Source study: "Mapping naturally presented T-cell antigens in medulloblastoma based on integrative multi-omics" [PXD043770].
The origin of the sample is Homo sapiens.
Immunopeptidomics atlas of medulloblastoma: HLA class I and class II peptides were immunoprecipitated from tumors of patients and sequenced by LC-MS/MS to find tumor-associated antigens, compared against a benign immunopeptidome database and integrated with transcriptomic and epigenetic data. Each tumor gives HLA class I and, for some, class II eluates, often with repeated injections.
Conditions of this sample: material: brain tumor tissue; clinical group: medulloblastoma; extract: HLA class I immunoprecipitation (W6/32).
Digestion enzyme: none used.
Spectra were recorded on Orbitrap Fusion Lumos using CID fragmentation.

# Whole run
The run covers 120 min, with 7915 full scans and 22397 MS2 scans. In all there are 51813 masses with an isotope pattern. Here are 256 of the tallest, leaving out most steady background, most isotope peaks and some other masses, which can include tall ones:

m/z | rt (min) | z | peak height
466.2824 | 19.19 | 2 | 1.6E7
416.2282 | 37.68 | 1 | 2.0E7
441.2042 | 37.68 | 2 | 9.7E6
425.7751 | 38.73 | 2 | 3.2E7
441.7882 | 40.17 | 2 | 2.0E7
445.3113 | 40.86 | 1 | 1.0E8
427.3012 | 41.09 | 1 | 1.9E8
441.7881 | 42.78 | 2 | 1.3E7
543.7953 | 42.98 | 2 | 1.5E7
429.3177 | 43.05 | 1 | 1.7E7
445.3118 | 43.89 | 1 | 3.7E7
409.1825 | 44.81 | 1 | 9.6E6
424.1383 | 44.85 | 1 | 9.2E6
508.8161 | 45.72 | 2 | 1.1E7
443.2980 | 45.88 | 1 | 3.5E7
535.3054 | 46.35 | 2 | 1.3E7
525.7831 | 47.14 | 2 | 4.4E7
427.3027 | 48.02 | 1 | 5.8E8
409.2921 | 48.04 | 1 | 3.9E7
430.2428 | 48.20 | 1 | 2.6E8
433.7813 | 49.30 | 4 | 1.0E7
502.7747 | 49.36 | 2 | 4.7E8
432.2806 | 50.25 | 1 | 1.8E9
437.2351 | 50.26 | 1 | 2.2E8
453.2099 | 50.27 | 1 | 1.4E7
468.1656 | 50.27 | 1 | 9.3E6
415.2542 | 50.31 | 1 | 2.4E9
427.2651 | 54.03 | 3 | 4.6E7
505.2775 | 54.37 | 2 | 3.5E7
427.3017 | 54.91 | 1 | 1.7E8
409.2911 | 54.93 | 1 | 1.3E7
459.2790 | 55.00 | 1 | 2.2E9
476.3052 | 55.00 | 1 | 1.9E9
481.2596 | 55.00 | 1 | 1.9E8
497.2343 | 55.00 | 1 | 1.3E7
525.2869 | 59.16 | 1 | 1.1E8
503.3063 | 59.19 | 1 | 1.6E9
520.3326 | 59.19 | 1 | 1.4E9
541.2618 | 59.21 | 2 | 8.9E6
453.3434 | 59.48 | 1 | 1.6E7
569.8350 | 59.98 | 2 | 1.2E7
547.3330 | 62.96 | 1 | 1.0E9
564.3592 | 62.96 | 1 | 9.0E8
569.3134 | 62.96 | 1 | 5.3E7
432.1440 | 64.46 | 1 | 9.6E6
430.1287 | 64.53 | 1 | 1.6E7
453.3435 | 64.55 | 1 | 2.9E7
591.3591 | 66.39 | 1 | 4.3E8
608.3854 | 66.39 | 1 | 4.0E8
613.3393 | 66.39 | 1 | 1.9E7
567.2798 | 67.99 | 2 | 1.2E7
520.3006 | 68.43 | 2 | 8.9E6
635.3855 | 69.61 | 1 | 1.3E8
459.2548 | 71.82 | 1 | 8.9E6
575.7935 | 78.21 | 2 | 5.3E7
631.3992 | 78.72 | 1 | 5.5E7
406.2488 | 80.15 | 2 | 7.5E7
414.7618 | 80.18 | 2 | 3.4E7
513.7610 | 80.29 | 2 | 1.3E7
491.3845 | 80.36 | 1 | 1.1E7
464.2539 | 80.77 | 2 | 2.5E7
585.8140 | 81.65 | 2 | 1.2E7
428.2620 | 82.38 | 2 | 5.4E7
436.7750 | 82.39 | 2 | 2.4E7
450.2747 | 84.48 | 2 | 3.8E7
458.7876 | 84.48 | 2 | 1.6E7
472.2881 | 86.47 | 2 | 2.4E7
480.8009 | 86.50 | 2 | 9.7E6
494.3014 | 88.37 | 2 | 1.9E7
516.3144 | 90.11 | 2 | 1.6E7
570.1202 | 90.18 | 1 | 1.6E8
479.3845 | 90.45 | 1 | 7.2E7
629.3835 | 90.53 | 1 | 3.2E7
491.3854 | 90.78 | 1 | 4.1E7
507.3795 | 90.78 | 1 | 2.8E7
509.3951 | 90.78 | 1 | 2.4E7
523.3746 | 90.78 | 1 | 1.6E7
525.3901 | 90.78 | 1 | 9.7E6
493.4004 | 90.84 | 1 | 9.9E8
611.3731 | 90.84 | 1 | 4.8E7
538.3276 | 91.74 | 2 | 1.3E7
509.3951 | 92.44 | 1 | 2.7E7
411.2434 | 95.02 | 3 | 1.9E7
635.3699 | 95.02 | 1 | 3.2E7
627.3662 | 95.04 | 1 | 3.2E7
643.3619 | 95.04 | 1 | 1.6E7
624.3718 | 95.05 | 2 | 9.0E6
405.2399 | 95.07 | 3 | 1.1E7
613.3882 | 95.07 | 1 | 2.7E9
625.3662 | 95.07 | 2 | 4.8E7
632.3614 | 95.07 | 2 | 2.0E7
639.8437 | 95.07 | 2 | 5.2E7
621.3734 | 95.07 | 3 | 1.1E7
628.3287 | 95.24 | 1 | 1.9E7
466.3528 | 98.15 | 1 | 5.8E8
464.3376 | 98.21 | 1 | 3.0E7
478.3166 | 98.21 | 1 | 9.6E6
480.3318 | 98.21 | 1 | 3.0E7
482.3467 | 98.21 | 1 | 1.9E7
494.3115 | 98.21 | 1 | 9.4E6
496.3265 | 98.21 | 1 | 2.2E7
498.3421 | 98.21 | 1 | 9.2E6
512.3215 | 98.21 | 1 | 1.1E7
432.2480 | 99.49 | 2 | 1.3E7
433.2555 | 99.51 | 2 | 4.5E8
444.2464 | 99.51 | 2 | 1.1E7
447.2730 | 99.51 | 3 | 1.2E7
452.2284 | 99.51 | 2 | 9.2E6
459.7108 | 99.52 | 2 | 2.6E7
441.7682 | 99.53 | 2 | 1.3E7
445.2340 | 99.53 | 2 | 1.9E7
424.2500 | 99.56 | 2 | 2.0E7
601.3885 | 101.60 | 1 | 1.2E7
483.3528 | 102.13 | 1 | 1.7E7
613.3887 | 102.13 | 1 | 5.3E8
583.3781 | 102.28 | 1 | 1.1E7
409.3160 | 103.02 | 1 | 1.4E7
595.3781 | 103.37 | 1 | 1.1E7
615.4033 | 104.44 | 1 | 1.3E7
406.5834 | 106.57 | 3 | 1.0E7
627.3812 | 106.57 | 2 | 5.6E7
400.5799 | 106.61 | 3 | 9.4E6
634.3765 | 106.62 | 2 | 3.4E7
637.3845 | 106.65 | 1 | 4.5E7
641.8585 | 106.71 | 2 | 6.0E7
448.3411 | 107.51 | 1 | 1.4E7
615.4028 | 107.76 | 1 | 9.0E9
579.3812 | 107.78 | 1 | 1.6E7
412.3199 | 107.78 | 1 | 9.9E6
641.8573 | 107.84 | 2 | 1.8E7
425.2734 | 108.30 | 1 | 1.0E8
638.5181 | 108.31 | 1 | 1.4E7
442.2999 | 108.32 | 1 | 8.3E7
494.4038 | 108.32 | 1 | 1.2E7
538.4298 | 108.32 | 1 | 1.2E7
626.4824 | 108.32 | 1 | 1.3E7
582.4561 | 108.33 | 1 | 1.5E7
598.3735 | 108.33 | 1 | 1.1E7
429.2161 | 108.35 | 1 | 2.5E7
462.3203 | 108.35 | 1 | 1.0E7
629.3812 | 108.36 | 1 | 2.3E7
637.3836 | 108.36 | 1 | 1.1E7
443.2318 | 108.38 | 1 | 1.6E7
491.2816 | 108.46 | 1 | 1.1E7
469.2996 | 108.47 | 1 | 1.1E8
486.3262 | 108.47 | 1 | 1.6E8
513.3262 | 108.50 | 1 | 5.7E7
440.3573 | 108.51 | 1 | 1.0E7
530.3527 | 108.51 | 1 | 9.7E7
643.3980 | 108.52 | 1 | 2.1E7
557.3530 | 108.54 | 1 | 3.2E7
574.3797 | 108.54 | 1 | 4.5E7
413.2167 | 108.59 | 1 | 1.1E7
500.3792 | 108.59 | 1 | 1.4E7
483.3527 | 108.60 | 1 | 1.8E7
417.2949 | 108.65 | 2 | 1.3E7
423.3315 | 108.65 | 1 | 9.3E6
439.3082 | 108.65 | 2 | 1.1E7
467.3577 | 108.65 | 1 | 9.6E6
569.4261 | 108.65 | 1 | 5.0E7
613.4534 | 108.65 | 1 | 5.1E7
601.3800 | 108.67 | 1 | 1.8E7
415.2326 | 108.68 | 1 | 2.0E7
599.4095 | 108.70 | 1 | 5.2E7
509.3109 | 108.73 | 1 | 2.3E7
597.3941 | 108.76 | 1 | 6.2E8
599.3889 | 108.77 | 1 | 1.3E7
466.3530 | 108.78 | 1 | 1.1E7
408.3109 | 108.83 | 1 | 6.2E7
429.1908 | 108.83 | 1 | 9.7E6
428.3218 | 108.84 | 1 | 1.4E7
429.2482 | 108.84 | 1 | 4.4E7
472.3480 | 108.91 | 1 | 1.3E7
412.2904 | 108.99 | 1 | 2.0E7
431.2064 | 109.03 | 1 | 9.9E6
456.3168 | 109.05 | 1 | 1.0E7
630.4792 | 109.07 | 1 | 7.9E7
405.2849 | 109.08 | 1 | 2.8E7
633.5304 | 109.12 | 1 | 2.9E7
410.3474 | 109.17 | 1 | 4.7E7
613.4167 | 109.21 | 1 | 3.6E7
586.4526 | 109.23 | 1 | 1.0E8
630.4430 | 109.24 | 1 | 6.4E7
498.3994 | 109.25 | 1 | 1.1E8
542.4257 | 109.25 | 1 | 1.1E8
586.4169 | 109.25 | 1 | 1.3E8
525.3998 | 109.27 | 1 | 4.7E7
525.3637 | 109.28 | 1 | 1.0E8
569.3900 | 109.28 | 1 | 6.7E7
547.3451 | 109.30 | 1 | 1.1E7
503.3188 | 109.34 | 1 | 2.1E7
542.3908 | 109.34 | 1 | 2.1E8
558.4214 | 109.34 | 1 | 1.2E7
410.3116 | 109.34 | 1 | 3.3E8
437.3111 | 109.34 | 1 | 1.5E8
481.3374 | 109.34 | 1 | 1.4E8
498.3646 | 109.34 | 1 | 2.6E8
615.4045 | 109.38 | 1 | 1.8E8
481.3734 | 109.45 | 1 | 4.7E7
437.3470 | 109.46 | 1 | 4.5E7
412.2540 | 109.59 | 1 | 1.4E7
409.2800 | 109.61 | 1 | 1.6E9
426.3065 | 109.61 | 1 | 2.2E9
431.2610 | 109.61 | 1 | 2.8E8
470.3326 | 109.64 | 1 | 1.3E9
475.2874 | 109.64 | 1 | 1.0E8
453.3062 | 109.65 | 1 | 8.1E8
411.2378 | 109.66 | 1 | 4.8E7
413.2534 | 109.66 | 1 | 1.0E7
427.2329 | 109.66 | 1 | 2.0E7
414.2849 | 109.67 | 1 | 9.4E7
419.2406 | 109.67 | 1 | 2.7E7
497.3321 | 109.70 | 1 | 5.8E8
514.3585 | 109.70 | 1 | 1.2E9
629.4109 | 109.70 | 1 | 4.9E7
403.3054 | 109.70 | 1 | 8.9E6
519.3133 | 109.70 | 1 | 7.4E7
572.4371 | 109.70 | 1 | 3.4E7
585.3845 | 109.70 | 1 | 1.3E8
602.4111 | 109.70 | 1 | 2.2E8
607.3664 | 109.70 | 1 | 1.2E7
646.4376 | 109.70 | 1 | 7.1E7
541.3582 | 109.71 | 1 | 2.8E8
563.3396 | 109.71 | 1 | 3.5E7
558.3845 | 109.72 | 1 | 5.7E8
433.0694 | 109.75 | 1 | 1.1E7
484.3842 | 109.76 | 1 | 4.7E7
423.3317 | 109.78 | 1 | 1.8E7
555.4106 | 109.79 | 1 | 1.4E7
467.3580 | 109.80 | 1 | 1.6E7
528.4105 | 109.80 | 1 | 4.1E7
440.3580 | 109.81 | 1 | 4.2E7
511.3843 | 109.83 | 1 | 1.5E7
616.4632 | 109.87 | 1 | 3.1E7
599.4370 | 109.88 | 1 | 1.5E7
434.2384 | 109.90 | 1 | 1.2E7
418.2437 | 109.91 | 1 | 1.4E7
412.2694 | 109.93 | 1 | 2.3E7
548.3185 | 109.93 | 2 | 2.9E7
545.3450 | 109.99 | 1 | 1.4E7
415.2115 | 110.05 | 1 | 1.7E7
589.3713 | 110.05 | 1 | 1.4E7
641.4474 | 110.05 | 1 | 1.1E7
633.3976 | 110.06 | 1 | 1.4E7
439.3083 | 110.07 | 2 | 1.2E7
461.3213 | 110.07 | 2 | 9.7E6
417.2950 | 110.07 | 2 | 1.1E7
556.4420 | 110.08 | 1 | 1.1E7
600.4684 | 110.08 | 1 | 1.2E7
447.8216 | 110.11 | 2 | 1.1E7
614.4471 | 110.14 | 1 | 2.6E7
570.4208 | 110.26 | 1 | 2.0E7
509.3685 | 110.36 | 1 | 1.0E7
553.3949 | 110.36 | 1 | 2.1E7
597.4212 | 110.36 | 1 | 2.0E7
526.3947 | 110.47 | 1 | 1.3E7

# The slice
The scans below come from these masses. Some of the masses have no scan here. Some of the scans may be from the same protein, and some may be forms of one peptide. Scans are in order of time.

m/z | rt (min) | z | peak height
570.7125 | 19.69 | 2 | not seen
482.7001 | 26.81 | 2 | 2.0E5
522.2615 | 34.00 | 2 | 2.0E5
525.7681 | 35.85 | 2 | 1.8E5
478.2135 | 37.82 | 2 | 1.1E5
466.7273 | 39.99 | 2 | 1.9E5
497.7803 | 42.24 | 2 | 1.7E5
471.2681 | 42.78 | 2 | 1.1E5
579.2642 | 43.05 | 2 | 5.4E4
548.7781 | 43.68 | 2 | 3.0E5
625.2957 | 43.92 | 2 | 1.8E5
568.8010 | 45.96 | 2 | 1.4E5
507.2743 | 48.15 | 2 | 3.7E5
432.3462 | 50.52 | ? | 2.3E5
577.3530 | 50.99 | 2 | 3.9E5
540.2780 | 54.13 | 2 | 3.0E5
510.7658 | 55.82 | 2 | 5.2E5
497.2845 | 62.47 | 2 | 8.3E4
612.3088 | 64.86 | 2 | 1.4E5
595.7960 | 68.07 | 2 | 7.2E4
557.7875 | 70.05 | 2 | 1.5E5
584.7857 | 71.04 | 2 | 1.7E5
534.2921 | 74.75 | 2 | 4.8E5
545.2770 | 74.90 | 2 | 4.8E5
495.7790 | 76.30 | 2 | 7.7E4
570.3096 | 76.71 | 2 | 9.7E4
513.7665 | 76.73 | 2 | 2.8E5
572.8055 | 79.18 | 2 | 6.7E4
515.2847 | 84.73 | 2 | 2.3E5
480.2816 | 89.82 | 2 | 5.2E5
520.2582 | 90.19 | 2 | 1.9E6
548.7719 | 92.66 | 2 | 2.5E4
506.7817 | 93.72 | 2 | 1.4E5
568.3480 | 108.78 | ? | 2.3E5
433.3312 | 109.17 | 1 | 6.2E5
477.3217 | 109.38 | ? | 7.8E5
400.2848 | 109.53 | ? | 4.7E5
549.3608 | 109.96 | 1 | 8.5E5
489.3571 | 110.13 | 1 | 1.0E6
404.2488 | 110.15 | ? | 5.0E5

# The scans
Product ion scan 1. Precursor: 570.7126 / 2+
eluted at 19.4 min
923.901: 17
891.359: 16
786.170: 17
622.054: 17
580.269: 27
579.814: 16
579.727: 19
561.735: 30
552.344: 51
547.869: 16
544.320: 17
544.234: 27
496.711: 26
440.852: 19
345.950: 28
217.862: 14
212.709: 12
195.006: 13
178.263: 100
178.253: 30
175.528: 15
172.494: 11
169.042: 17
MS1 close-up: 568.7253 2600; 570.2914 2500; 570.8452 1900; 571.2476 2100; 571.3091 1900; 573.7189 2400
Fragment annotation: nothing assigned
Candidate peptides: unassigned

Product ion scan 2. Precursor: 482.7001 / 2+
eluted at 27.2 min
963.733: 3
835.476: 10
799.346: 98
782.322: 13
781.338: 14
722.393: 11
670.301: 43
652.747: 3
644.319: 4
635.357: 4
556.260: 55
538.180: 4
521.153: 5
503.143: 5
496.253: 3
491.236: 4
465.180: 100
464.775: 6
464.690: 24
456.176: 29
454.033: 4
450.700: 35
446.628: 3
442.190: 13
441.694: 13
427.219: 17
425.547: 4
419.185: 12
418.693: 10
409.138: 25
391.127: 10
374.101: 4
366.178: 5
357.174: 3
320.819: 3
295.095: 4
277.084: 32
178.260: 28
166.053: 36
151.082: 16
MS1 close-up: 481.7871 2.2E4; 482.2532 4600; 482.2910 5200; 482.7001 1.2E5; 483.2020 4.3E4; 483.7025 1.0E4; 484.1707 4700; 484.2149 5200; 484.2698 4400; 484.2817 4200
Fragment annotation: 166.05: y1; 295.10: y2; 409.14: y3; 538.18: y4; 427.22: b4; 556.26: b5; 670.30: b6; 799.35: b7; 277.08: y2-H2O; 391.13: y3-H2O; 521.15: y4-NH3; 781.34: b7-H2O; 782.32: b7-NH3; 450.70: prec-CH4SO++
Candidate peptides:
1) VPTEENEM[+15.9949], 85%
2) LTDPENEM[+15.9949], 15%
Source protein: Heat shock protein 105 kDa (HSPH1, Q92598)

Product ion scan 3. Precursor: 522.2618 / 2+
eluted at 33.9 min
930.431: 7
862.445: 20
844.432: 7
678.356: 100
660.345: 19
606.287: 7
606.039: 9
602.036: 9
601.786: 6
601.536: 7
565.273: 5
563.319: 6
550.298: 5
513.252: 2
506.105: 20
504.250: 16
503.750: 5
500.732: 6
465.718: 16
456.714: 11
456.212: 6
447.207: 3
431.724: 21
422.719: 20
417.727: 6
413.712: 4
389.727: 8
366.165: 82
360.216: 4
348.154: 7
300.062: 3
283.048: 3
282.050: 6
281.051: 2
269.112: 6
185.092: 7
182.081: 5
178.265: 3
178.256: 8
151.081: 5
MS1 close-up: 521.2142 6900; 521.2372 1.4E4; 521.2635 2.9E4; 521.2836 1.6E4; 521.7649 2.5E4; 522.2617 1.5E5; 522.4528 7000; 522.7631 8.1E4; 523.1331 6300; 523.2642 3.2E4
Fragment annotation: 182.08: y1; 269.11: y2; 366.17: y3; 930.43: y8; 465.72: y8++; 550.30: b5; 678.36: b6; 862.45: b8; 431.72: b8++; 348.15: y3-H2O; 456.71: y8-H2O++; 660.35: b6-H2O; 844.43: b8-H2O; 422.72: b8-H2O++; 513.25: prec-H2O++; 185.09: int. PS; 565.27: int. PTHTQ
Candidate peptides:
1) IPTHTQPSY, 99%
Source protein: Low affinity immunoglobulin gamma Fc region receptor II-a (FCGR2A, P12318) (or a close relative)

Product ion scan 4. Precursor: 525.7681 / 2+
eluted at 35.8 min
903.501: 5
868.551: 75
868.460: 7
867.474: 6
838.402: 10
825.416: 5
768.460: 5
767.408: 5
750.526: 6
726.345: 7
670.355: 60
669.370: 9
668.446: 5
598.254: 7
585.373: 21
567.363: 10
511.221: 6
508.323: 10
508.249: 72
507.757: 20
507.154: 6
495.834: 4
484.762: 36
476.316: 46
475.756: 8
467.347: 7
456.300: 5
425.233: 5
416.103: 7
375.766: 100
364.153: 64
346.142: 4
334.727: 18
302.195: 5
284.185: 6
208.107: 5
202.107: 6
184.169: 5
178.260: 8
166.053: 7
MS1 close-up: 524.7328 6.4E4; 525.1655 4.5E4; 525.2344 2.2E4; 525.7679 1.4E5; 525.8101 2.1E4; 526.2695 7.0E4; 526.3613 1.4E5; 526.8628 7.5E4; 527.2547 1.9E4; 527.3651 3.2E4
Fragment annotation: 166.05: y1; 364.15: y3; 511.22: y4; 598.25: y5; 726.35: y6; 825.42: y7; 346.14: y3-H2O; 208.11: b2-H2O; 669.37: b6-H2O; 670.36: b6-NH3; 767.41: b7-NH3; 867.47: b8-H2O; 868.46: b8-NH3
Candidate peptides:
1) QPVKSFPTM[+15.9949], 99%
Source protein: Protein virilizer homolog (VIRMA, Q69YN4)

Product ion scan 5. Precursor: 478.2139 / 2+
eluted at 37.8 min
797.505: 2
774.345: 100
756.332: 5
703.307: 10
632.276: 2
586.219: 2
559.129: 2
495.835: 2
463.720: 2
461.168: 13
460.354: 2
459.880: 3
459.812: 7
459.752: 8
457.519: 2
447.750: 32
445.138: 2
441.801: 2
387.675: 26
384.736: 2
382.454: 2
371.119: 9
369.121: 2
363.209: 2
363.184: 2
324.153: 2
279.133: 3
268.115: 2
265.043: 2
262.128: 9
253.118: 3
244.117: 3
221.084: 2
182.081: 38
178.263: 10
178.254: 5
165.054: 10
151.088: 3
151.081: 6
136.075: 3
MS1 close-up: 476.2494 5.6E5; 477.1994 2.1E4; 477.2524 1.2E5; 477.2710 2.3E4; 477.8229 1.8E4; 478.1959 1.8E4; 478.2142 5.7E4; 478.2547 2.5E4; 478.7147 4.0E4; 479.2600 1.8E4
Fragment annotation: 182.08: y1; 253.12: y2; 324.15: y3; 632.28: b6; 703.31: b7; 774.35: b8; 756.33: b8-H2O; 136.08: imm(Y)
Candidate peptides:
1) PSSQTMAAY, 40%
2) QAVADM[+15.9949]AAY, 20%
3) QPSTAM[+15.9949]AAY, 10%

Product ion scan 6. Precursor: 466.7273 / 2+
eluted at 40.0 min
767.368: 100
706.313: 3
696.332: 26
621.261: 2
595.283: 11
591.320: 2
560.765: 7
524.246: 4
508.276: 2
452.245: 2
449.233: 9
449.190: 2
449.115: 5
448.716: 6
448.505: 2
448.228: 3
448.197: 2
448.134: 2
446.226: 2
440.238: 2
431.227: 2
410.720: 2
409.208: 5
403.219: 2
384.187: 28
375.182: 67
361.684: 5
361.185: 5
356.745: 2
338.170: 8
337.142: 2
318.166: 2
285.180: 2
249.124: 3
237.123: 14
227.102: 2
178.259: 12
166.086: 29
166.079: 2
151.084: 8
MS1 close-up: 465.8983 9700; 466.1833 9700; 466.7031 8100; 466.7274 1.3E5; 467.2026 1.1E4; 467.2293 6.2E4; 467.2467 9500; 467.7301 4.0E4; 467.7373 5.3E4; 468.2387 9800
Fragment annotation: 166.09: y1; 237.12: y2; 338.17: y3; 409.21: y4; 508.28: y5; 524.25: b5; 595.28: b6; 696.33: b7; 767.37: b8; 384.19: b8++; 375.18: b8-H2O++
Candidate peptides:
1) HGTEVATAF, 99%
Source protein: Rho family-interacting cell polarization regulator 2 (RIPOR2, Q9Y4F9)

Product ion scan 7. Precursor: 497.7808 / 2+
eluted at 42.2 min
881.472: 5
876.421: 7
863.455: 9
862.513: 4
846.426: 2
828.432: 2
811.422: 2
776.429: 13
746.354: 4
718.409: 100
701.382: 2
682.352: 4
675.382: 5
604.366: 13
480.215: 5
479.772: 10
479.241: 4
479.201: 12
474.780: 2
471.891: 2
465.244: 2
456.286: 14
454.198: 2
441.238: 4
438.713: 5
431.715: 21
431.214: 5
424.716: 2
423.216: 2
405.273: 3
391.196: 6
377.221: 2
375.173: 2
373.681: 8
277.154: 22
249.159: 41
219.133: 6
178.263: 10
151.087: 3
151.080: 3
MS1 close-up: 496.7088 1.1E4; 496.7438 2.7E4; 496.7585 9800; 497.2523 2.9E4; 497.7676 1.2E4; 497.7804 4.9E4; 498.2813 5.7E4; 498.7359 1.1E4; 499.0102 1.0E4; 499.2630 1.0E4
Fragment annotation: 219.13: y2; 604.37: y6; 718.41: y7; 881.47: y8; 441.24: y8++; 277.15: b2; 391.20: b3; 675.38: b6; 776.43: b7; 863.46: b8; 701.38: y7-NH3; 846.43: b8-NH3; 249.16: a2
Candidate peptides:
1) IYNGKVTSI, 99%
Source protein: ATP-dependent RNA helicase DHX8 (DHX8, Q14562)

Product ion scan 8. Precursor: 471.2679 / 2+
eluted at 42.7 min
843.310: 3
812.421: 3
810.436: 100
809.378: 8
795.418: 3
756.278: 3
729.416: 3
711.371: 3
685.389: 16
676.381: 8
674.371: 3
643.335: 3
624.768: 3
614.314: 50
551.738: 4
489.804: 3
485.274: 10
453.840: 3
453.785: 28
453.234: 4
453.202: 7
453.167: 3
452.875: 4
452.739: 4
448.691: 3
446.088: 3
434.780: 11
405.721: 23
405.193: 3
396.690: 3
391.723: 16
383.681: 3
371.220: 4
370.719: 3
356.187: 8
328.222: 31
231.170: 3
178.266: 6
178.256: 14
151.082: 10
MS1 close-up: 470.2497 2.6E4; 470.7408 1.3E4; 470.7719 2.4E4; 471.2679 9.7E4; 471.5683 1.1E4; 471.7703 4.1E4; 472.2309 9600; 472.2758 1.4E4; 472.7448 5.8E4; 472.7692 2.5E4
Fragment annotation: 231.17: y2; 328.22: y3; 643.34: y6; 485.27: b5; 614.31: b6; 711.37: b7; 356.19: b7++; 810.44: b8; 405.72: b8++; 795.42: y8-H2O
Candidate peptides:
1) KAVDAEPVL, 98%
Source protein: Suppressor of IKBKE 1 (SIKE1, Q9BRV8)

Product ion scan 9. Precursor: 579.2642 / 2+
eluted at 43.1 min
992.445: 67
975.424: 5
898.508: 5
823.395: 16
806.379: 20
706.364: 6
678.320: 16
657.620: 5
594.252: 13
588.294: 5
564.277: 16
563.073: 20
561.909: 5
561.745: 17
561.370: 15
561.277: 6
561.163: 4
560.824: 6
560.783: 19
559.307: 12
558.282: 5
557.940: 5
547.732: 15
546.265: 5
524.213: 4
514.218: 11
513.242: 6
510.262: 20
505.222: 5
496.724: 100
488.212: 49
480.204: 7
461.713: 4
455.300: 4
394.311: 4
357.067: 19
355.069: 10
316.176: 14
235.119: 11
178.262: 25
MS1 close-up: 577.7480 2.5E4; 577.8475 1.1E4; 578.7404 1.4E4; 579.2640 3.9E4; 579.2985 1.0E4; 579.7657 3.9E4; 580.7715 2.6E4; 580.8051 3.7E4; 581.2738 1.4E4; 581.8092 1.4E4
Fragment annotation: 480.20: y4; 594.25: y5; 235.12: b2; 564.28: b5; 678.32: b6; 806.38: b7; 992.45: b9; 496.72: b9++; 546.27: b5-H2O; 975.42: b9-NH3; 488.21: b9-NH3++
Candidate peptides:
1) HPDTLNQGEF, 99%
Source protein: Protein S100-A9 (S100A9, P06702)

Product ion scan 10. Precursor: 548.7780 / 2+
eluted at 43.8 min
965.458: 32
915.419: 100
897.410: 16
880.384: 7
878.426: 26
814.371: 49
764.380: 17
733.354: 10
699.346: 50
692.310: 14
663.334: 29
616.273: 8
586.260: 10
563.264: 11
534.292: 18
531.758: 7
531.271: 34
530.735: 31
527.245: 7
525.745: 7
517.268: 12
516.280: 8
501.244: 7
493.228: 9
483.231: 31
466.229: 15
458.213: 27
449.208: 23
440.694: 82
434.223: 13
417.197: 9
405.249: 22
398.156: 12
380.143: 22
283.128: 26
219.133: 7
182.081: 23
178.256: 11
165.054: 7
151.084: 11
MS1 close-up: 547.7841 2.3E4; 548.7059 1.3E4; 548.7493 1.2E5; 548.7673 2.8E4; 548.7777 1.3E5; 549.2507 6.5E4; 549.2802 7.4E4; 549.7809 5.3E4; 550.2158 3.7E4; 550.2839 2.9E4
Fragment annotation: 219.13: y2; 434.22: y4; 563.26: y5; 692.31: y6; 405.25: b3; 534.29: b4; 663.33: b5; 764.38: b6; 878.43: b7; 965.46: b8; 483.23: b8++; 417.20: y4-NH3; 516.28: b4-H2O; 517.27: b4-NH3
Candidate peptides:
1) KYLEETNSL, 99%
Source protein: Lethal(3)malignant brain tumor-like protein 3 (L3MBTL3, Q96JM7)

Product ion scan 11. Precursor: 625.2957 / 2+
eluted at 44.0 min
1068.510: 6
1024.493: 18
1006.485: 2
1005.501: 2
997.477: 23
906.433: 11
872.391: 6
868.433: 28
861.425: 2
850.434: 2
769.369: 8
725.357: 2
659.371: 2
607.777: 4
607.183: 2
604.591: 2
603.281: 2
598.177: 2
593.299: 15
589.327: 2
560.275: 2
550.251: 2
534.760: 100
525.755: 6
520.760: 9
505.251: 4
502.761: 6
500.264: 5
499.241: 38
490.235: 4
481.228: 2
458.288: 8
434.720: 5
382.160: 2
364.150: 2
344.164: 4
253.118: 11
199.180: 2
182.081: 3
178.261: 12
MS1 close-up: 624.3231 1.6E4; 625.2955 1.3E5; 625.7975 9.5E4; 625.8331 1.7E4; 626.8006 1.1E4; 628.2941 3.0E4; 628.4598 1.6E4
Fragment annotation: 182.08: y1; 253.12: y2; 382.16: y3; 481.23: y4; 906.43: y8; 1005.50: y9; 344.16: b3; 500.26: b4; 769.37: b7; 868.43: b8; 434.72: b8++; 997.48: b9; 499.24: b9++; 1068.51: b10; 534.76: b10++; 364.15: y3-H2O; 490.24: b9-H2O++; 525.76: b10-H2O++; 593.30: prec-CH4SO++
Candidate peptides:
1) M[+15.9949]PVRGPDVEAY, 99%
Source protein: Transmembrane protein 9B (TMEM9B, Q9NQ34)

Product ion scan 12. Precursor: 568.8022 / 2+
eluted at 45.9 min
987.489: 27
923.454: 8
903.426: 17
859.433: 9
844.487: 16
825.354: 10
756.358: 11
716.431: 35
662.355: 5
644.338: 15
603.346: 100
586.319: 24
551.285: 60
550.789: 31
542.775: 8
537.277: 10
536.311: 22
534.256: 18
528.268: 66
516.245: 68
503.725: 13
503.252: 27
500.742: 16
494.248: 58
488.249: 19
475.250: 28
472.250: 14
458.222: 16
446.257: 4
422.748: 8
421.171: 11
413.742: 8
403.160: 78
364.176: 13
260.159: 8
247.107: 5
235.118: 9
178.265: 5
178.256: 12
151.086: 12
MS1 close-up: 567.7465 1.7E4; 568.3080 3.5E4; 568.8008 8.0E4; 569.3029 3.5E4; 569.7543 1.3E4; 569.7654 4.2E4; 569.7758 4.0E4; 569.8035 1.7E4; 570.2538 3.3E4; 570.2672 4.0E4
Fragment annotation: 260.16: y2; 475.25: y4; 603.35: y5; 716.43: y6; 844.49: y7; 422.75: y7++; 421.17: b3; 534.26: b4; 662.36: b5; 503.25: b8++; 458.22: y4-NH3; 586.32: y5-NH3; 413.74: y7-H2O++; 403.16: b3-H2O; 516.25: b4-H2O; 644.34: b5-H2O; 859.43: b7-H2O; 987.49: b8-H2O; 494.25: b8-H2O++; 472.25: int. KTNQ
Candidate peptides:
1) EYQIKTNQL, 99%
Source protein: COMM domain-containing protein 3 (COMMD3, Q9UBI1)

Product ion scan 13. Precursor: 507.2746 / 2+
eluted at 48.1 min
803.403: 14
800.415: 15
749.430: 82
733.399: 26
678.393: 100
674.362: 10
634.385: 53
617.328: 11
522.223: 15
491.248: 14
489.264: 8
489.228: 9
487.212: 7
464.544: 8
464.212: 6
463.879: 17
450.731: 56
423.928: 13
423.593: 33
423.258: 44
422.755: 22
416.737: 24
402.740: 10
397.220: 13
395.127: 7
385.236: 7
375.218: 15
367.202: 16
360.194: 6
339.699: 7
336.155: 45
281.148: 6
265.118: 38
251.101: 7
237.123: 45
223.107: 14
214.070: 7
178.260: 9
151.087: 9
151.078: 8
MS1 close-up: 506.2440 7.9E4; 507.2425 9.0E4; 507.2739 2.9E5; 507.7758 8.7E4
Fragment annotation: 281.15: y2; 803.40: y7; 450.73: y8++; 733.40: b7; 367.20: b7++; 416.74: b8++
Candidate peptides:
1) LPGSIQHVY, 85%
2) TYAPAIHQI, 5%
Source protein: TBC1 domain family member 22A (TBC1D22A, Q8WUA7)

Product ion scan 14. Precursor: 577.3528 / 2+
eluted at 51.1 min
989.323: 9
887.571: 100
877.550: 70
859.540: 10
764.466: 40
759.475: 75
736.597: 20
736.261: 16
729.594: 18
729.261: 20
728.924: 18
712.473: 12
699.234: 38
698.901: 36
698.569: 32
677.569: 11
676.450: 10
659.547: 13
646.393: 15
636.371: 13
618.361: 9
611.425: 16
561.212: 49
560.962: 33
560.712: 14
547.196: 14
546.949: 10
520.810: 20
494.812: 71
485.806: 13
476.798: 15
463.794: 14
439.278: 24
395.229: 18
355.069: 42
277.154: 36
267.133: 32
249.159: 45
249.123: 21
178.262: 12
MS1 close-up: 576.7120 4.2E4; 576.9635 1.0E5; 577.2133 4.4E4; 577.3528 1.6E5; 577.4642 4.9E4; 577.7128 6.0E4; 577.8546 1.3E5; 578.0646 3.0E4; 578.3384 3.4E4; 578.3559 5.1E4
Fragment annotation: 267.13: y2; 395.23: y3; 636.37: y5; 764.47: y6; 877.55: y7; 439.28: y7++; 520.81: y8++; 277.15: b2; 646.39: b5; 759.48: b6; 887.57: b7; 494.81: b8++; 249.12: y2-H2O; 618.36: y5-H2O; 859.54: y7-H2O; 485.81: b8-H2O++; 249.16: a2
Candidate peptides:
1) IYIKQIKTF, 99%
Source protein: Retinoblastoma-like protein 2 (RBL2, Q08999)

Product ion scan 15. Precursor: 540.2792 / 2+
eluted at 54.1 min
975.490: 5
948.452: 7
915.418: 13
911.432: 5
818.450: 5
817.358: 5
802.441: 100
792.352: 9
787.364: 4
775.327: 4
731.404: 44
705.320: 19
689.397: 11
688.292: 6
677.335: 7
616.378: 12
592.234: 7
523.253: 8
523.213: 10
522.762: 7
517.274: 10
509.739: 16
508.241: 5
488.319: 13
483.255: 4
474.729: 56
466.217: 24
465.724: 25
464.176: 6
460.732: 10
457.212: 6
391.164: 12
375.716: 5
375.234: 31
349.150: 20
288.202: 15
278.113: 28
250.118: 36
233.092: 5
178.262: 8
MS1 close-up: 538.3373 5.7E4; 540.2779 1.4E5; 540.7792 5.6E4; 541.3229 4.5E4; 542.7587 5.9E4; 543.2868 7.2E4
Fragment annotation: 288.20: y2; 375.23: y3; 488.32: y4; 616.38: y5; 731.40: y6; 802.44: y7; 483.26: y8++; 278.11: b2; 349.15: b3; 464.18: b4; 592.23: b5; 705.32: b6; 792.35: b7; 948.45: b8; 474.73: b8++; 688.29: b6-NH3; 775.33: b7-NH3; 465.72: b8-H2O++; 466.22: b8-NH3++; 250.12: a2
Candidate peptides:
1) NYADQISRL, 99%
Source protein: C-Jun-amino-terminal kinase-interacting protein 3 (MAPK8IP3, Q9UPT6) (or a close relative)

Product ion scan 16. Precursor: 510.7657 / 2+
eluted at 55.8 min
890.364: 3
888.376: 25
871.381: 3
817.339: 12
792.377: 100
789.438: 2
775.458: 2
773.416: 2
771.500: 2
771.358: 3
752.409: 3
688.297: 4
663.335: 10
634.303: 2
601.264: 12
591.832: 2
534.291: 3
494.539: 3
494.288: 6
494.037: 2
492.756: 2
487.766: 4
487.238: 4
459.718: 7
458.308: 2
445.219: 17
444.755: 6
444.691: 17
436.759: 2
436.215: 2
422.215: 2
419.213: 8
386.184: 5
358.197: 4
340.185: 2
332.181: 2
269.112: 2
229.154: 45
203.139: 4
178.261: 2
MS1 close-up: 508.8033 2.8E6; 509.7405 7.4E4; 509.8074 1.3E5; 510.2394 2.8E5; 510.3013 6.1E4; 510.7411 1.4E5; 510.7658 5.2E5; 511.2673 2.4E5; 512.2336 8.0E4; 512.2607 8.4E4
Fragment annotation: 229.15: y2; 358.20: y3; 487.24: y4; 534.29: b5; 663.34: b6; 792.38: b7; 340.19: y3-H2O
Candidate peptides:
1) LPPPEEEPL, 90%
Source protein: NADH-cytochrome b5 reductase 3 (CYB5R3, P00387)
Probably mixed in: M[+15.9949]PQDLSEAL/2 at m/z 510.24, with 203.14: y2; 332.18: y3; 419.21: y4; 601.26: b5; 688.30: b6; 817.34: b7; 888.38: b8

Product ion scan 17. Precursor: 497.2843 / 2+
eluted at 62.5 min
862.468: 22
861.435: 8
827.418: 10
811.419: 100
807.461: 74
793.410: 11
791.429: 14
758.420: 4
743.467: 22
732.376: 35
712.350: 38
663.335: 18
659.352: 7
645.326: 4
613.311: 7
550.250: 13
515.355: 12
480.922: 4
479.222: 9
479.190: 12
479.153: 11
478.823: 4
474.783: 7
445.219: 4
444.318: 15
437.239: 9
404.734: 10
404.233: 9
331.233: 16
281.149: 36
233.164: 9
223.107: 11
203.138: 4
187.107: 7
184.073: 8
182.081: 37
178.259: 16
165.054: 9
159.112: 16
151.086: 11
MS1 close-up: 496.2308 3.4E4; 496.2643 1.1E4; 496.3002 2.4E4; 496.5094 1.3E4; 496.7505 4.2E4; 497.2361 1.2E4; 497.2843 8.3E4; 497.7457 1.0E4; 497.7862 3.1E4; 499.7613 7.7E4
Fragment annotation: 203.14: y2; 331.23: y3; 444.32: y4; 515.36: y5; 743.47: y7; 550.25: b5; 663.34: b6; 791.43: b7; 862.47: b8; 645.33: b6-H2O; 223.11: a2
Candidate peptides:
1) SYDLAIKAI, 99%
Source protein: Peptidyl-prolyl cis-trans isomerase FKBP8 (FKBP8, Q14318)

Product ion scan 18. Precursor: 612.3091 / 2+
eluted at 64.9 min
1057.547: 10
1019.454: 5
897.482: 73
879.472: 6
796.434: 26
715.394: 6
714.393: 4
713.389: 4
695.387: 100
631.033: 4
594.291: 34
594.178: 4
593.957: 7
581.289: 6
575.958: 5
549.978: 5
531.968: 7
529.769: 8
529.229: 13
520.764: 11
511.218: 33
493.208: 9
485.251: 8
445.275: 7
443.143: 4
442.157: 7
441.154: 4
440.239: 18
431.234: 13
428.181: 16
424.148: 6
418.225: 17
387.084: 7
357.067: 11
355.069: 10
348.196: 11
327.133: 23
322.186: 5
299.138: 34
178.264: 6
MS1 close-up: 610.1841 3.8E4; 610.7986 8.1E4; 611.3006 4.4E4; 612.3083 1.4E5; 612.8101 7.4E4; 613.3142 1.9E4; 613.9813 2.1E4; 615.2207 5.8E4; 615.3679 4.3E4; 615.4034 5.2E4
Fragment annotation: 322.19: y2; 485.25: y3; 695.39: y5; 348.20: y5++; 796.43: y6; 897.48: y7; 327.13: b2; 428.18: b3; 529.23: b4; 529.77: b8++; 879.47: y7-H2O; 440.24: y7-H2O++; 511.22: b4-H2O; 520.76: b8-H2O++; 299.14: a2
Candidate peptides:
1) YYTTPIYRF, 99%
Source protein: Probable splicing factor YJU2B (YJU2B, P13994)

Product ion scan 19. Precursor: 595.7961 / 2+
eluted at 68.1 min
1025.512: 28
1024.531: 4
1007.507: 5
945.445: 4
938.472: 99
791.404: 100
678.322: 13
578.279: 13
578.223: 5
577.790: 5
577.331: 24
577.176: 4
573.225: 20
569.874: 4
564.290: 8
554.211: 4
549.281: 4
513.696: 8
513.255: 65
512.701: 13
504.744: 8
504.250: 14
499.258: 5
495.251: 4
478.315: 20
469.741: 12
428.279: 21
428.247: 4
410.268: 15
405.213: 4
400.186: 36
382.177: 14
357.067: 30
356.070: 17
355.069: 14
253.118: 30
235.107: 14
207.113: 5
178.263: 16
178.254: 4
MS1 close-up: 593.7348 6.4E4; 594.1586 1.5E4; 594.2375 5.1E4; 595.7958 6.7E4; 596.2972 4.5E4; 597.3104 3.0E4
Fragment annotation: 253.12: y2; 400.19: y3; 549.28: b4; 678.32: b5; 791.40: b6; 938.47: b7; 469.74: b7++; 1025.51: b8; 513.26: b8++; 235.11: y2-H2O; 382.18: y3-H2O; 504.25: b8-H2O++; 504.74: b8-NH3++
Candidate peptides:
1) RYTQEIFSF, 99%
Source protein: Band 3 anion transport protein (SLC4A1, P02730)

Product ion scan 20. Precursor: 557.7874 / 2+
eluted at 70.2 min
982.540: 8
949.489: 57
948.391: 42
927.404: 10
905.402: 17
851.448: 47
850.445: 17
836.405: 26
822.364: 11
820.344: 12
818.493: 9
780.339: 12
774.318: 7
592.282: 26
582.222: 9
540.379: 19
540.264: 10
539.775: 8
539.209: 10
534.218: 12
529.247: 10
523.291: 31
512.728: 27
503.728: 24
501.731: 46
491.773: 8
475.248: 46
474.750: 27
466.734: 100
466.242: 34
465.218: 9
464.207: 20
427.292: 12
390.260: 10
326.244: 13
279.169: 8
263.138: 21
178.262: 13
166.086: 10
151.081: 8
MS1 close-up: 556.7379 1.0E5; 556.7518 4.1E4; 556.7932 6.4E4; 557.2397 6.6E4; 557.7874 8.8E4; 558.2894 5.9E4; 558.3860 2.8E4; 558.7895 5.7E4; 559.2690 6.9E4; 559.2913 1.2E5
Fragment annotation: 166.09: y1; 279.17: y2; 523.29: y4; 592.28: b5; 836.41: b7; 949.49: b8; 475.25: b8++; 466.24: b8-H2O++; 466.73: b8-NH3++
Candidate peptides:
1) RYGNTPFLF, 90%
Source protein: Rab proteins geranylgeranyltransferase component A 1 (CHM, P24386)

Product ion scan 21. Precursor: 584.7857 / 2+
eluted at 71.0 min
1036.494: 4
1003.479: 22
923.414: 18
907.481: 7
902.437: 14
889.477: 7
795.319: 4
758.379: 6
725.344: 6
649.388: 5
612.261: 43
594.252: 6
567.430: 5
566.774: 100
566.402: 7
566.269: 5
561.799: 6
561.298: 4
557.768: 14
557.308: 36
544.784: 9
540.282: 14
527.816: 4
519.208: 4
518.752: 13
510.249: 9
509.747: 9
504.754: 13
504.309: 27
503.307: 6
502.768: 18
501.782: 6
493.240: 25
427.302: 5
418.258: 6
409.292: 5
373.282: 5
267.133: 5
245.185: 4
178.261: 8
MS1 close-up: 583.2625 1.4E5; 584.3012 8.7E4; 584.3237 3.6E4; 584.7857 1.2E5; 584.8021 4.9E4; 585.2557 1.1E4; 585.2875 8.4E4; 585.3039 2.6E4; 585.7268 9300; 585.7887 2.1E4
Fragment annotation: 267.13: y2; 612.26: y7; 725.34: y8; 557.31: b5; 758.38: b8; 902.44: b10; 1003.48: b11; 594.25: y7-H2O; 540.28: b5-NH3
Candidate peptides:
1) QPFAIGGSGSTF, 90%
Source protein: Proteasome subunit beta type-9 (PSMB9, P28065)
Probably mixed in: YPEEFEKLL/2 at m/z 584.30, with 245.19: y2; 373.28: y3; 519.21: b4; 649.39: y5; 795.32: b6; 923.41: b7; 1036.49: b8

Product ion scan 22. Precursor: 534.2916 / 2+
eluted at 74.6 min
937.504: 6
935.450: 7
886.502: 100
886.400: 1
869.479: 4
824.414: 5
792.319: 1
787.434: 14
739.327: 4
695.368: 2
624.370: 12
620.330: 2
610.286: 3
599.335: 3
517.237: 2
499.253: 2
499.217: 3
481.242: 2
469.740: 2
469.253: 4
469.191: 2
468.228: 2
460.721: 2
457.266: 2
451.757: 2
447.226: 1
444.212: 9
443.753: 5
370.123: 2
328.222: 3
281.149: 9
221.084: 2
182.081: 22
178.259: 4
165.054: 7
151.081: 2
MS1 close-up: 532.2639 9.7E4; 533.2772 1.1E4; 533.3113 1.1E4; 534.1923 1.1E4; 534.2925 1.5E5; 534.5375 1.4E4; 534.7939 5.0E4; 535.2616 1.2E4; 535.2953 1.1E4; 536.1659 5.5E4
Fragment annotation: 182.08: y1; 281.15: y2; 444.21: y3; 624.37: b6; 787.43: b7; 886.50: b8; 869.48: b8-NH3
Candidate peptides:
1) LPLNSVYVY, 90%
Source protein: Cyclin-I (CCNI, Q14094)

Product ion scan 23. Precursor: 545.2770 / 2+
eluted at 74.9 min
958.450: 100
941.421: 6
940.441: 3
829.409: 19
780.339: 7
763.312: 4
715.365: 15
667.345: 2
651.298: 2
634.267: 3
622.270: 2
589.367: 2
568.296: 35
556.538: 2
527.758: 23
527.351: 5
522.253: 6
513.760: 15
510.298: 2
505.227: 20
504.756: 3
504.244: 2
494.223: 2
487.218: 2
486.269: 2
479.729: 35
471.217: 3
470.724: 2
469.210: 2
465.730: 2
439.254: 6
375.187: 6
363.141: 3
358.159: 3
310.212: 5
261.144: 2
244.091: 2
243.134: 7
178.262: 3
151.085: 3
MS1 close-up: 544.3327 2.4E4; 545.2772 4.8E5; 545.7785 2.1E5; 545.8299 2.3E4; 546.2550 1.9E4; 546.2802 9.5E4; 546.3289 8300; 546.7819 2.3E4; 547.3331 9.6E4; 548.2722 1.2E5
Fragment annotation: 261.14: y2; 375.19: y3; 522.25: y4; 651.30: y5; 780.34: y6; 310.21: b3; 439.25: b4; 568.30: b5; 715.37: b6; 829.41: b7; 958.45: b8; 243.13: y2-H2O; 358.16: y3-NH3; 504.24: y4-H2O; 505.23: y4-NH3; 634.27: y5-NH3; 763.31: y6-NH3; 940.44: b8-H2O; 941.42: b8-NH3; 244.09: int. NE
Candidate peptides:
1) LPVEEFNEL, 98%
Source protein: Endoplasmic reticulum membrane sensor NFE2L1 (NFE2L1, Q14494)

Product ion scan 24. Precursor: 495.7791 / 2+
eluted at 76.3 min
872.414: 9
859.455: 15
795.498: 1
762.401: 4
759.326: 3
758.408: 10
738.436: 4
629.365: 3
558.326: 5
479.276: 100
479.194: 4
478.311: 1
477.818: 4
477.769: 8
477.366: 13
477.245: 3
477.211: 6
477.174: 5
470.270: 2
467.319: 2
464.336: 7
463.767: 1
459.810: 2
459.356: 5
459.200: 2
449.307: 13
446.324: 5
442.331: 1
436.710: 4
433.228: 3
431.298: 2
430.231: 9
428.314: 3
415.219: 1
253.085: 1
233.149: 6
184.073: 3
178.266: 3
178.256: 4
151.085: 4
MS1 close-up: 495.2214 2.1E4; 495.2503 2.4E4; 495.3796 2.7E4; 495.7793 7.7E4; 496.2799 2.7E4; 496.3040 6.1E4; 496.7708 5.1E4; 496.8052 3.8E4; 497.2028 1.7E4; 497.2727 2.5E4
Fragment annotation: 233.15: y2; 433.23: y4; 558.33: b5; 629.37: b6; 758.41: b7; 859.46: b8; 415.22: y4-H2O; 762.40: y7-H2O
Candidate peptides:
1) IPAYLAETL, 99%
Source protein: Annexin A5 (ANXA5, P08758)

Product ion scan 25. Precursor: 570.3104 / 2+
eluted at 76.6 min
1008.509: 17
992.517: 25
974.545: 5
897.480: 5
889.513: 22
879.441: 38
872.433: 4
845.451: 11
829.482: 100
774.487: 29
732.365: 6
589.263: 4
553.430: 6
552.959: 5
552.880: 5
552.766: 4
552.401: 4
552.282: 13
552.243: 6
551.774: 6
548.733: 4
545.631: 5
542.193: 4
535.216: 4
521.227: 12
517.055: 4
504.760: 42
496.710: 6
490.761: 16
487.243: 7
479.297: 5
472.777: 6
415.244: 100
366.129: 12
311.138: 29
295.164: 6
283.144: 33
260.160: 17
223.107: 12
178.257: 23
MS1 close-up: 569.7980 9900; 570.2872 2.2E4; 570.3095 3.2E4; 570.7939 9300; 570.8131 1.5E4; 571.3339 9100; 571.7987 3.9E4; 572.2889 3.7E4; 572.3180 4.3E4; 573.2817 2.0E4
Fragment annotation: 295.16: y2; 774.49: y6; 889.51: y7; 366.13: b3; 732.37: b6; 845.45: b7; 1008.51: b8; 504.76: b8++; 223.11: a2
Candidate peptides:
1) SYDPLRIYL, 99%
Source protein: Tubulin monoglutamylase TTLL4 (TTLL4, Q14679)

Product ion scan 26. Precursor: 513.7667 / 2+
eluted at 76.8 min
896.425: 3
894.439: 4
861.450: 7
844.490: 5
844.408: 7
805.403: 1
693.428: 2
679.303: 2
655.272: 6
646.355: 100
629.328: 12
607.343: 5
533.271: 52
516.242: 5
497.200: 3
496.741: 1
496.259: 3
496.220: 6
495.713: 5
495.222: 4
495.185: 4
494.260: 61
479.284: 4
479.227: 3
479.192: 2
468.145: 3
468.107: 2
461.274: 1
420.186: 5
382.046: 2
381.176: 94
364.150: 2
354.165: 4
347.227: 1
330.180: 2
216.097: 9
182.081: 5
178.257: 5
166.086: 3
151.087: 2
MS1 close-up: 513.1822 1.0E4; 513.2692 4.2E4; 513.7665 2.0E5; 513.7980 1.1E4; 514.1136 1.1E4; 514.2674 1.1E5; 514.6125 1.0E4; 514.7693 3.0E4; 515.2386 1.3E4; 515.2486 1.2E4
Fragment annotation: 166.09: y1; 381.18: y3; 494.26: y4; 607.34: y5; 420.19: b4; 533.27: b5; 646.36: b6; 861.45: b8; 364.15: y3-NH3; 516.24: b5-NH3; 629.33: b6-NH3; 216.10: int. SQ
Candidate peptides:
1) AYANIISQF, 85%
2) TFGNILTNF, 15%
Source protein: Multidrug and toxin extrusion protein 2 (SLC47A2, Q86VL8)

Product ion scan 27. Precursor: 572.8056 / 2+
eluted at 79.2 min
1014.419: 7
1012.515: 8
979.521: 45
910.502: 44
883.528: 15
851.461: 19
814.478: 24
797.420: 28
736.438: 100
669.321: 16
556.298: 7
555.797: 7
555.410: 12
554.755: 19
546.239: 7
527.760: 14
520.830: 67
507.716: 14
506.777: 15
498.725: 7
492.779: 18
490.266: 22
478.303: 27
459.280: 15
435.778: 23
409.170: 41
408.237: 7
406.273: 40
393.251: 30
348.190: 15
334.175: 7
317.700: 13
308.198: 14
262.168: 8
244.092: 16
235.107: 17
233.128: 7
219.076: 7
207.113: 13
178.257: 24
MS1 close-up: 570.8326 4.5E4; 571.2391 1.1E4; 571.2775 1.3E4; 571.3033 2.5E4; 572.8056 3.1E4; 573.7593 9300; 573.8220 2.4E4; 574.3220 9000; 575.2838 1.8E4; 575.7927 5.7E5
Fragment annotation: 409.17: y3; 669.32: y5; 797.42: y6; 910.50: y7; 235.11: b2; 348.19: b3; 736.44: b6; 851.46: b7; 979.52: b8; 490.27: b8++; 207.11: a2; 244.09: int. DQ
Candidate peptides:
1) AYLKFLDQF, 99%
Source protein: Esterase OVCA2 (OVCA2, Q8WZ82)

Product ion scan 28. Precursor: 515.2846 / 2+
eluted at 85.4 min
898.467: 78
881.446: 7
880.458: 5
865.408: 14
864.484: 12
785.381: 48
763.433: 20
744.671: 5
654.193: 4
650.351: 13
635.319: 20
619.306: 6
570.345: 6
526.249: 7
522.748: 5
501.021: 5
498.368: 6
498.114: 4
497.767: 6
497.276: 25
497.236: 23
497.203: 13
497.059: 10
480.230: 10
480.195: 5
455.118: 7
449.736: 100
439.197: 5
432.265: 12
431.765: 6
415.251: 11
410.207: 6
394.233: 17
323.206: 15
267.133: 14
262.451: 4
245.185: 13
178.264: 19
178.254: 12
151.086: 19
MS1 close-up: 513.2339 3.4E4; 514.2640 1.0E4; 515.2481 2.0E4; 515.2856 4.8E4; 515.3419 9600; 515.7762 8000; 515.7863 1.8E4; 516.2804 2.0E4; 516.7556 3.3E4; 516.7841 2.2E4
Fragment annotation: nothing assigned
Candidate peptides: no reliable match

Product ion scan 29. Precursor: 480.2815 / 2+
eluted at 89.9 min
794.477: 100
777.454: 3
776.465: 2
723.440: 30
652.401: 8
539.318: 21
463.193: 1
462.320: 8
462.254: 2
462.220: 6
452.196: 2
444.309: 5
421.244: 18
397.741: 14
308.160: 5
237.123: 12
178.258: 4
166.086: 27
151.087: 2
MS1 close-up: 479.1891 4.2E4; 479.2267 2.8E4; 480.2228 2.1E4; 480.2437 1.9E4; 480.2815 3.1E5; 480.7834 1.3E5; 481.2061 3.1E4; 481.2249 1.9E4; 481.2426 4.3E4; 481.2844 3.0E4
Fragment annotation: 166.09: y1; 237.12: y2; 308.16: y3; 421.24: y4; 539.32: b5; 652.40: b6; 723.44: b7; 794.48: b8; 776.47: b8-H2O; 777.45: b8-NH3
Candidate peptides:
1) NPTLILAAF, 95%
Source protein: Procathepsin L (CTSL, P07711)

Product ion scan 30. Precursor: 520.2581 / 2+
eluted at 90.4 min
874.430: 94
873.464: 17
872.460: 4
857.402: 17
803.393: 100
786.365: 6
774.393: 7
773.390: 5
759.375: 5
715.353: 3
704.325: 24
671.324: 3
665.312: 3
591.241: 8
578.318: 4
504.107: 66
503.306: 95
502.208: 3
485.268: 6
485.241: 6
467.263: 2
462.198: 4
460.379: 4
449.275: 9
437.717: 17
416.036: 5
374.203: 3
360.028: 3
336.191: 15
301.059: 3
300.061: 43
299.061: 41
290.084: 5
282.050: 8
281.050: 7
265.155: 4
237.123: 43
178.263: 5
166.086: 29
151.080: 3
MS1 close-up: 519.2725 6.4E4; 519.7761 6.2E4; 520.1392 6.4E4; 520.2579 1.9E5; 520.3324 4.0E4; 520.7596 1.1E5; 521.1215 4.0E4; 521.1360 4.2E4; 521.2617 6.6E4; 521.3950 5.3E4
Fragment annotation: 166.09: y1; 237.12: y2; 336.19: y3; 449.28: y4; 578.32: y5; 462.20: b4; 591.24: b5; 704.33: b6; 803.39: b7; 874.43: b8; 786.37: b7-NH3; 857.40: b8-NH3
Candidate peptides:
1) NAFEELVAF, 99%
Source protein: DNA replication licensing factor MCM3 (MCM3, P25205)

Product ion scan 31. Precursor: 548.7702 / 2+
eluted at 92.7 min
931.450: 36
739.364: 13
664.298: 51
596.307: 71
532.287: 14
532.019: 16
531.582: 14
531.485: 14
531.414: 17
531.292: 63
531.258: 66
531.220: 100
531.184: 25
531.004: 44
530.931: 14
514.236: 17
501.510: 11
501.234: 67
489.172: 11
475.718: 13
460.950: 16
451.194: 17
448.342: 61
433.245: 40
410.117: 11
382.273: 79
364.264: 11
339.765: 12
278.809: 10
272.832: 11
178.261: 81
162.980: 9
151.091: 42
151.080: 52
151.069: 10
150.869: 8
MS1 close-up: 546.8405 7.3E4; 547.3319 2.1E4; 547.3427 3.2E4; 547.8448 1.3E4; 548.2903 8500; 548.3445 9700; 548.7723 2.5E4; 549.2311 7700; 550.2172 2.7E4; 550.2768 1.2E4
Fragment annotation: 501.23: y4; 664.30: y5; 433.25: b4; 596.31: b5; 931.45: b8
Candidate peptides:
1) VYGLYTSFF, 90%
Source protein: Sulfate transporter (SLC26A2, P50443)

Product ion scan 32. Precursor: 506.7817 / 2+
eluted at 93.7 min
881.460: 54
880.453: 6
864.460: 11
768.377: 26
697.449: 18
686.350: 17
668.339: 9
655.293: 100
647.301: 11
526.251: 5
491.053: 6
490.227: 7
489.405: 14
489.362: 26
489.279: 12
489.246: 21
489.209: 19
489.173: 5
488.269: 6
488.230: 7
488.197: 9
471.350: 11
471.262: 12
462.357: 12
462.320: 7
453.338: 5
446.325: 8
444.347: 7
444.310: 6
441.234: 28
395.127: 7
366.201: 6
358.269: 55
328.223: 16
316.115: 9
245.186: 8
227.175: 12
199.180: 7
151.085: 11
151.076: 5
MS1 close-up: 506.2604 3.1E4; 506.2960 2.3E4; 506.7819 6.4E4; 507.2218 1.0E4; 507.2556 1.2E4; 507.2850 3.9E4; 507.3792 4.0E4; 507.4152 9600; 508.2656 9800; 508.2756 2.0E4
Fragment annotation: 245.19: y2; 358.27: y3; 697.45: y6; 316.12: b3; 526.25: b5; 655.29: b6; 768.38: b7; 881.46: b8; 227.18: y2-H2O
Candidate peptides:
1) DAEPLEIIL, 85%
2) PVAEEEILL, 10%
Source protein: NHP2-like protein 1 (SNU13, P55769)

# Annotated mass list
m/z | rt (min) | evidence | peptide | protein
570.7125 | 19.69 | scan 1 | no label | -
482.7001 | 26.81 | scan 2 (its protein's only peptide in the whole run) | VPTEENEM[+15.9949] | HSPH1 (rests on one peptide)
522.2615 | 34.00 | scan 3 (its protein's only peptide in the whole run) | IPTHTQPSY | FCGR2A (or a close relative) (rests on one peptide)
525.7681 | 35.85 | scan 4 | QPVKSFPTM[+15.9949] | VIRMA
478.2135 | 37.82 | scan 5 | PSSQTMAAY (only a guess) | -
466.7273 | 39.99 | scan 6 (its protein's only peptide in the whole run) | HGTEVATAF | RIPOR2 (rests on one peptide)
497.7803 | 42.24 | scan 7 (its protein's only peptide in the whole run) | IYNGKVTSI | DHX8 (rests on one peptide)
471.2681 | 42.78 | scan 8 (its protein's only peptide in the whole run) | KAVDAEPVL | SIKE1 (rests on one peptide)
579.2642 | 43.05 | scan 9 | HPDTLNQGEF | S100A9
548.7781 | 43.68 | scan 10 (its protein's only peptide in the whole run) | KYLEETNSL | L3MBTL3 (rests on one peptide)
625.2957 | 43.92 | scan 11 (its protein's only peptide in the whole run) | M[+15.9949]PVRGPDVEAY | TMEM9B (rests on one peptide)
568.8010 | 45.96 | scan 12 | EYQIKTNQL | COMMD3
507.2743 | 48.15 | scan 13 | LPGSIQHVY | TBC1D22A
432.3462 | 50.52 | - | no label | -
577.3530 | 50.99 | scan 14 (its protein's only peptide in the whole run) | IYIKQIKTF | RBL2 (rests on one peptide)
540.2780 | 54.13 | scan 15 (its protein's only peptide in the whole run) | NYADQISRL | MAPK8IP3 (or a close relative) (rests on one peptide)
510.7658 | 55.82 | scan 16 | LPPPEEEPL | CYB5R3
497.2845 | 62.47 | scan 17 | SYDLAIKAI | FKBP8
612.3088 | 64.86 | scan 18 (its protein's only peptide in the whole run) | YYTTPIYRF | YJU2B (rests on one peptide)
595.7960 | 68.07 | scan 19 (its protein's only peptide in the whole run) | RYTQEIFSF | SLC4A1 (rests on one peptide)
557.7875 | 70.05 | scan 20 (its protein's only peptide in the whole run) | RYGNTPFLF | CHM (rests on one peptide)
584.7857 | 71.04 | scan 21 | QPFAIGGSGSTF | PSMB9
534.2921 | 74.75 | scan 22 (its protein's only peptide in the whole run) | LPLNSVYVY | CCNI (rests on one peptide)
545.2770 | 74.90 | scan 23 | LPVEEFNEL | NFE2L1
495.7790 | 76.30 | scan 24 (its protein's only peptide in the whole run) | IPAYLAETL | ANXA5 (rests on one peptide)
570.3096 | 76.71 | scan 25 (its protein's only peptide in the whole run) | SYDPLRIYL | TTLL4 (rests on one peptide)
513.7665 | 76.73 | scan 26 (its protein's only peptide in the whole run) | AYANIISQF | SLC47A2 (rests on one peptide)
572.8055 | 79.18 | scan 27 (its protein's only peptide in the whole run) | AYLKFLDQF | OVCA2 (rests on one peptide)
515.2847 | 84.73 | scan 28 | no label | -
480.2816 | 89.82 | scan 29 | NPTLILAAF | CTSL
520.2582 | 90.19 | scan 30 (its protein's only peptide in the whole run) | NAFEELVAF | MCM3 (rests on one peptide)
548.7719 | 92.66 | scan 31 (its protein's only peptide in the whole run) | VYGLYTSFF | SLC26A2 (rests on one peptide)
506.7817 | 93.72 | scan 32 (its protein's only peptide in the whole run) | DAEPLEIIL | SNU13 (rests on one peptide)
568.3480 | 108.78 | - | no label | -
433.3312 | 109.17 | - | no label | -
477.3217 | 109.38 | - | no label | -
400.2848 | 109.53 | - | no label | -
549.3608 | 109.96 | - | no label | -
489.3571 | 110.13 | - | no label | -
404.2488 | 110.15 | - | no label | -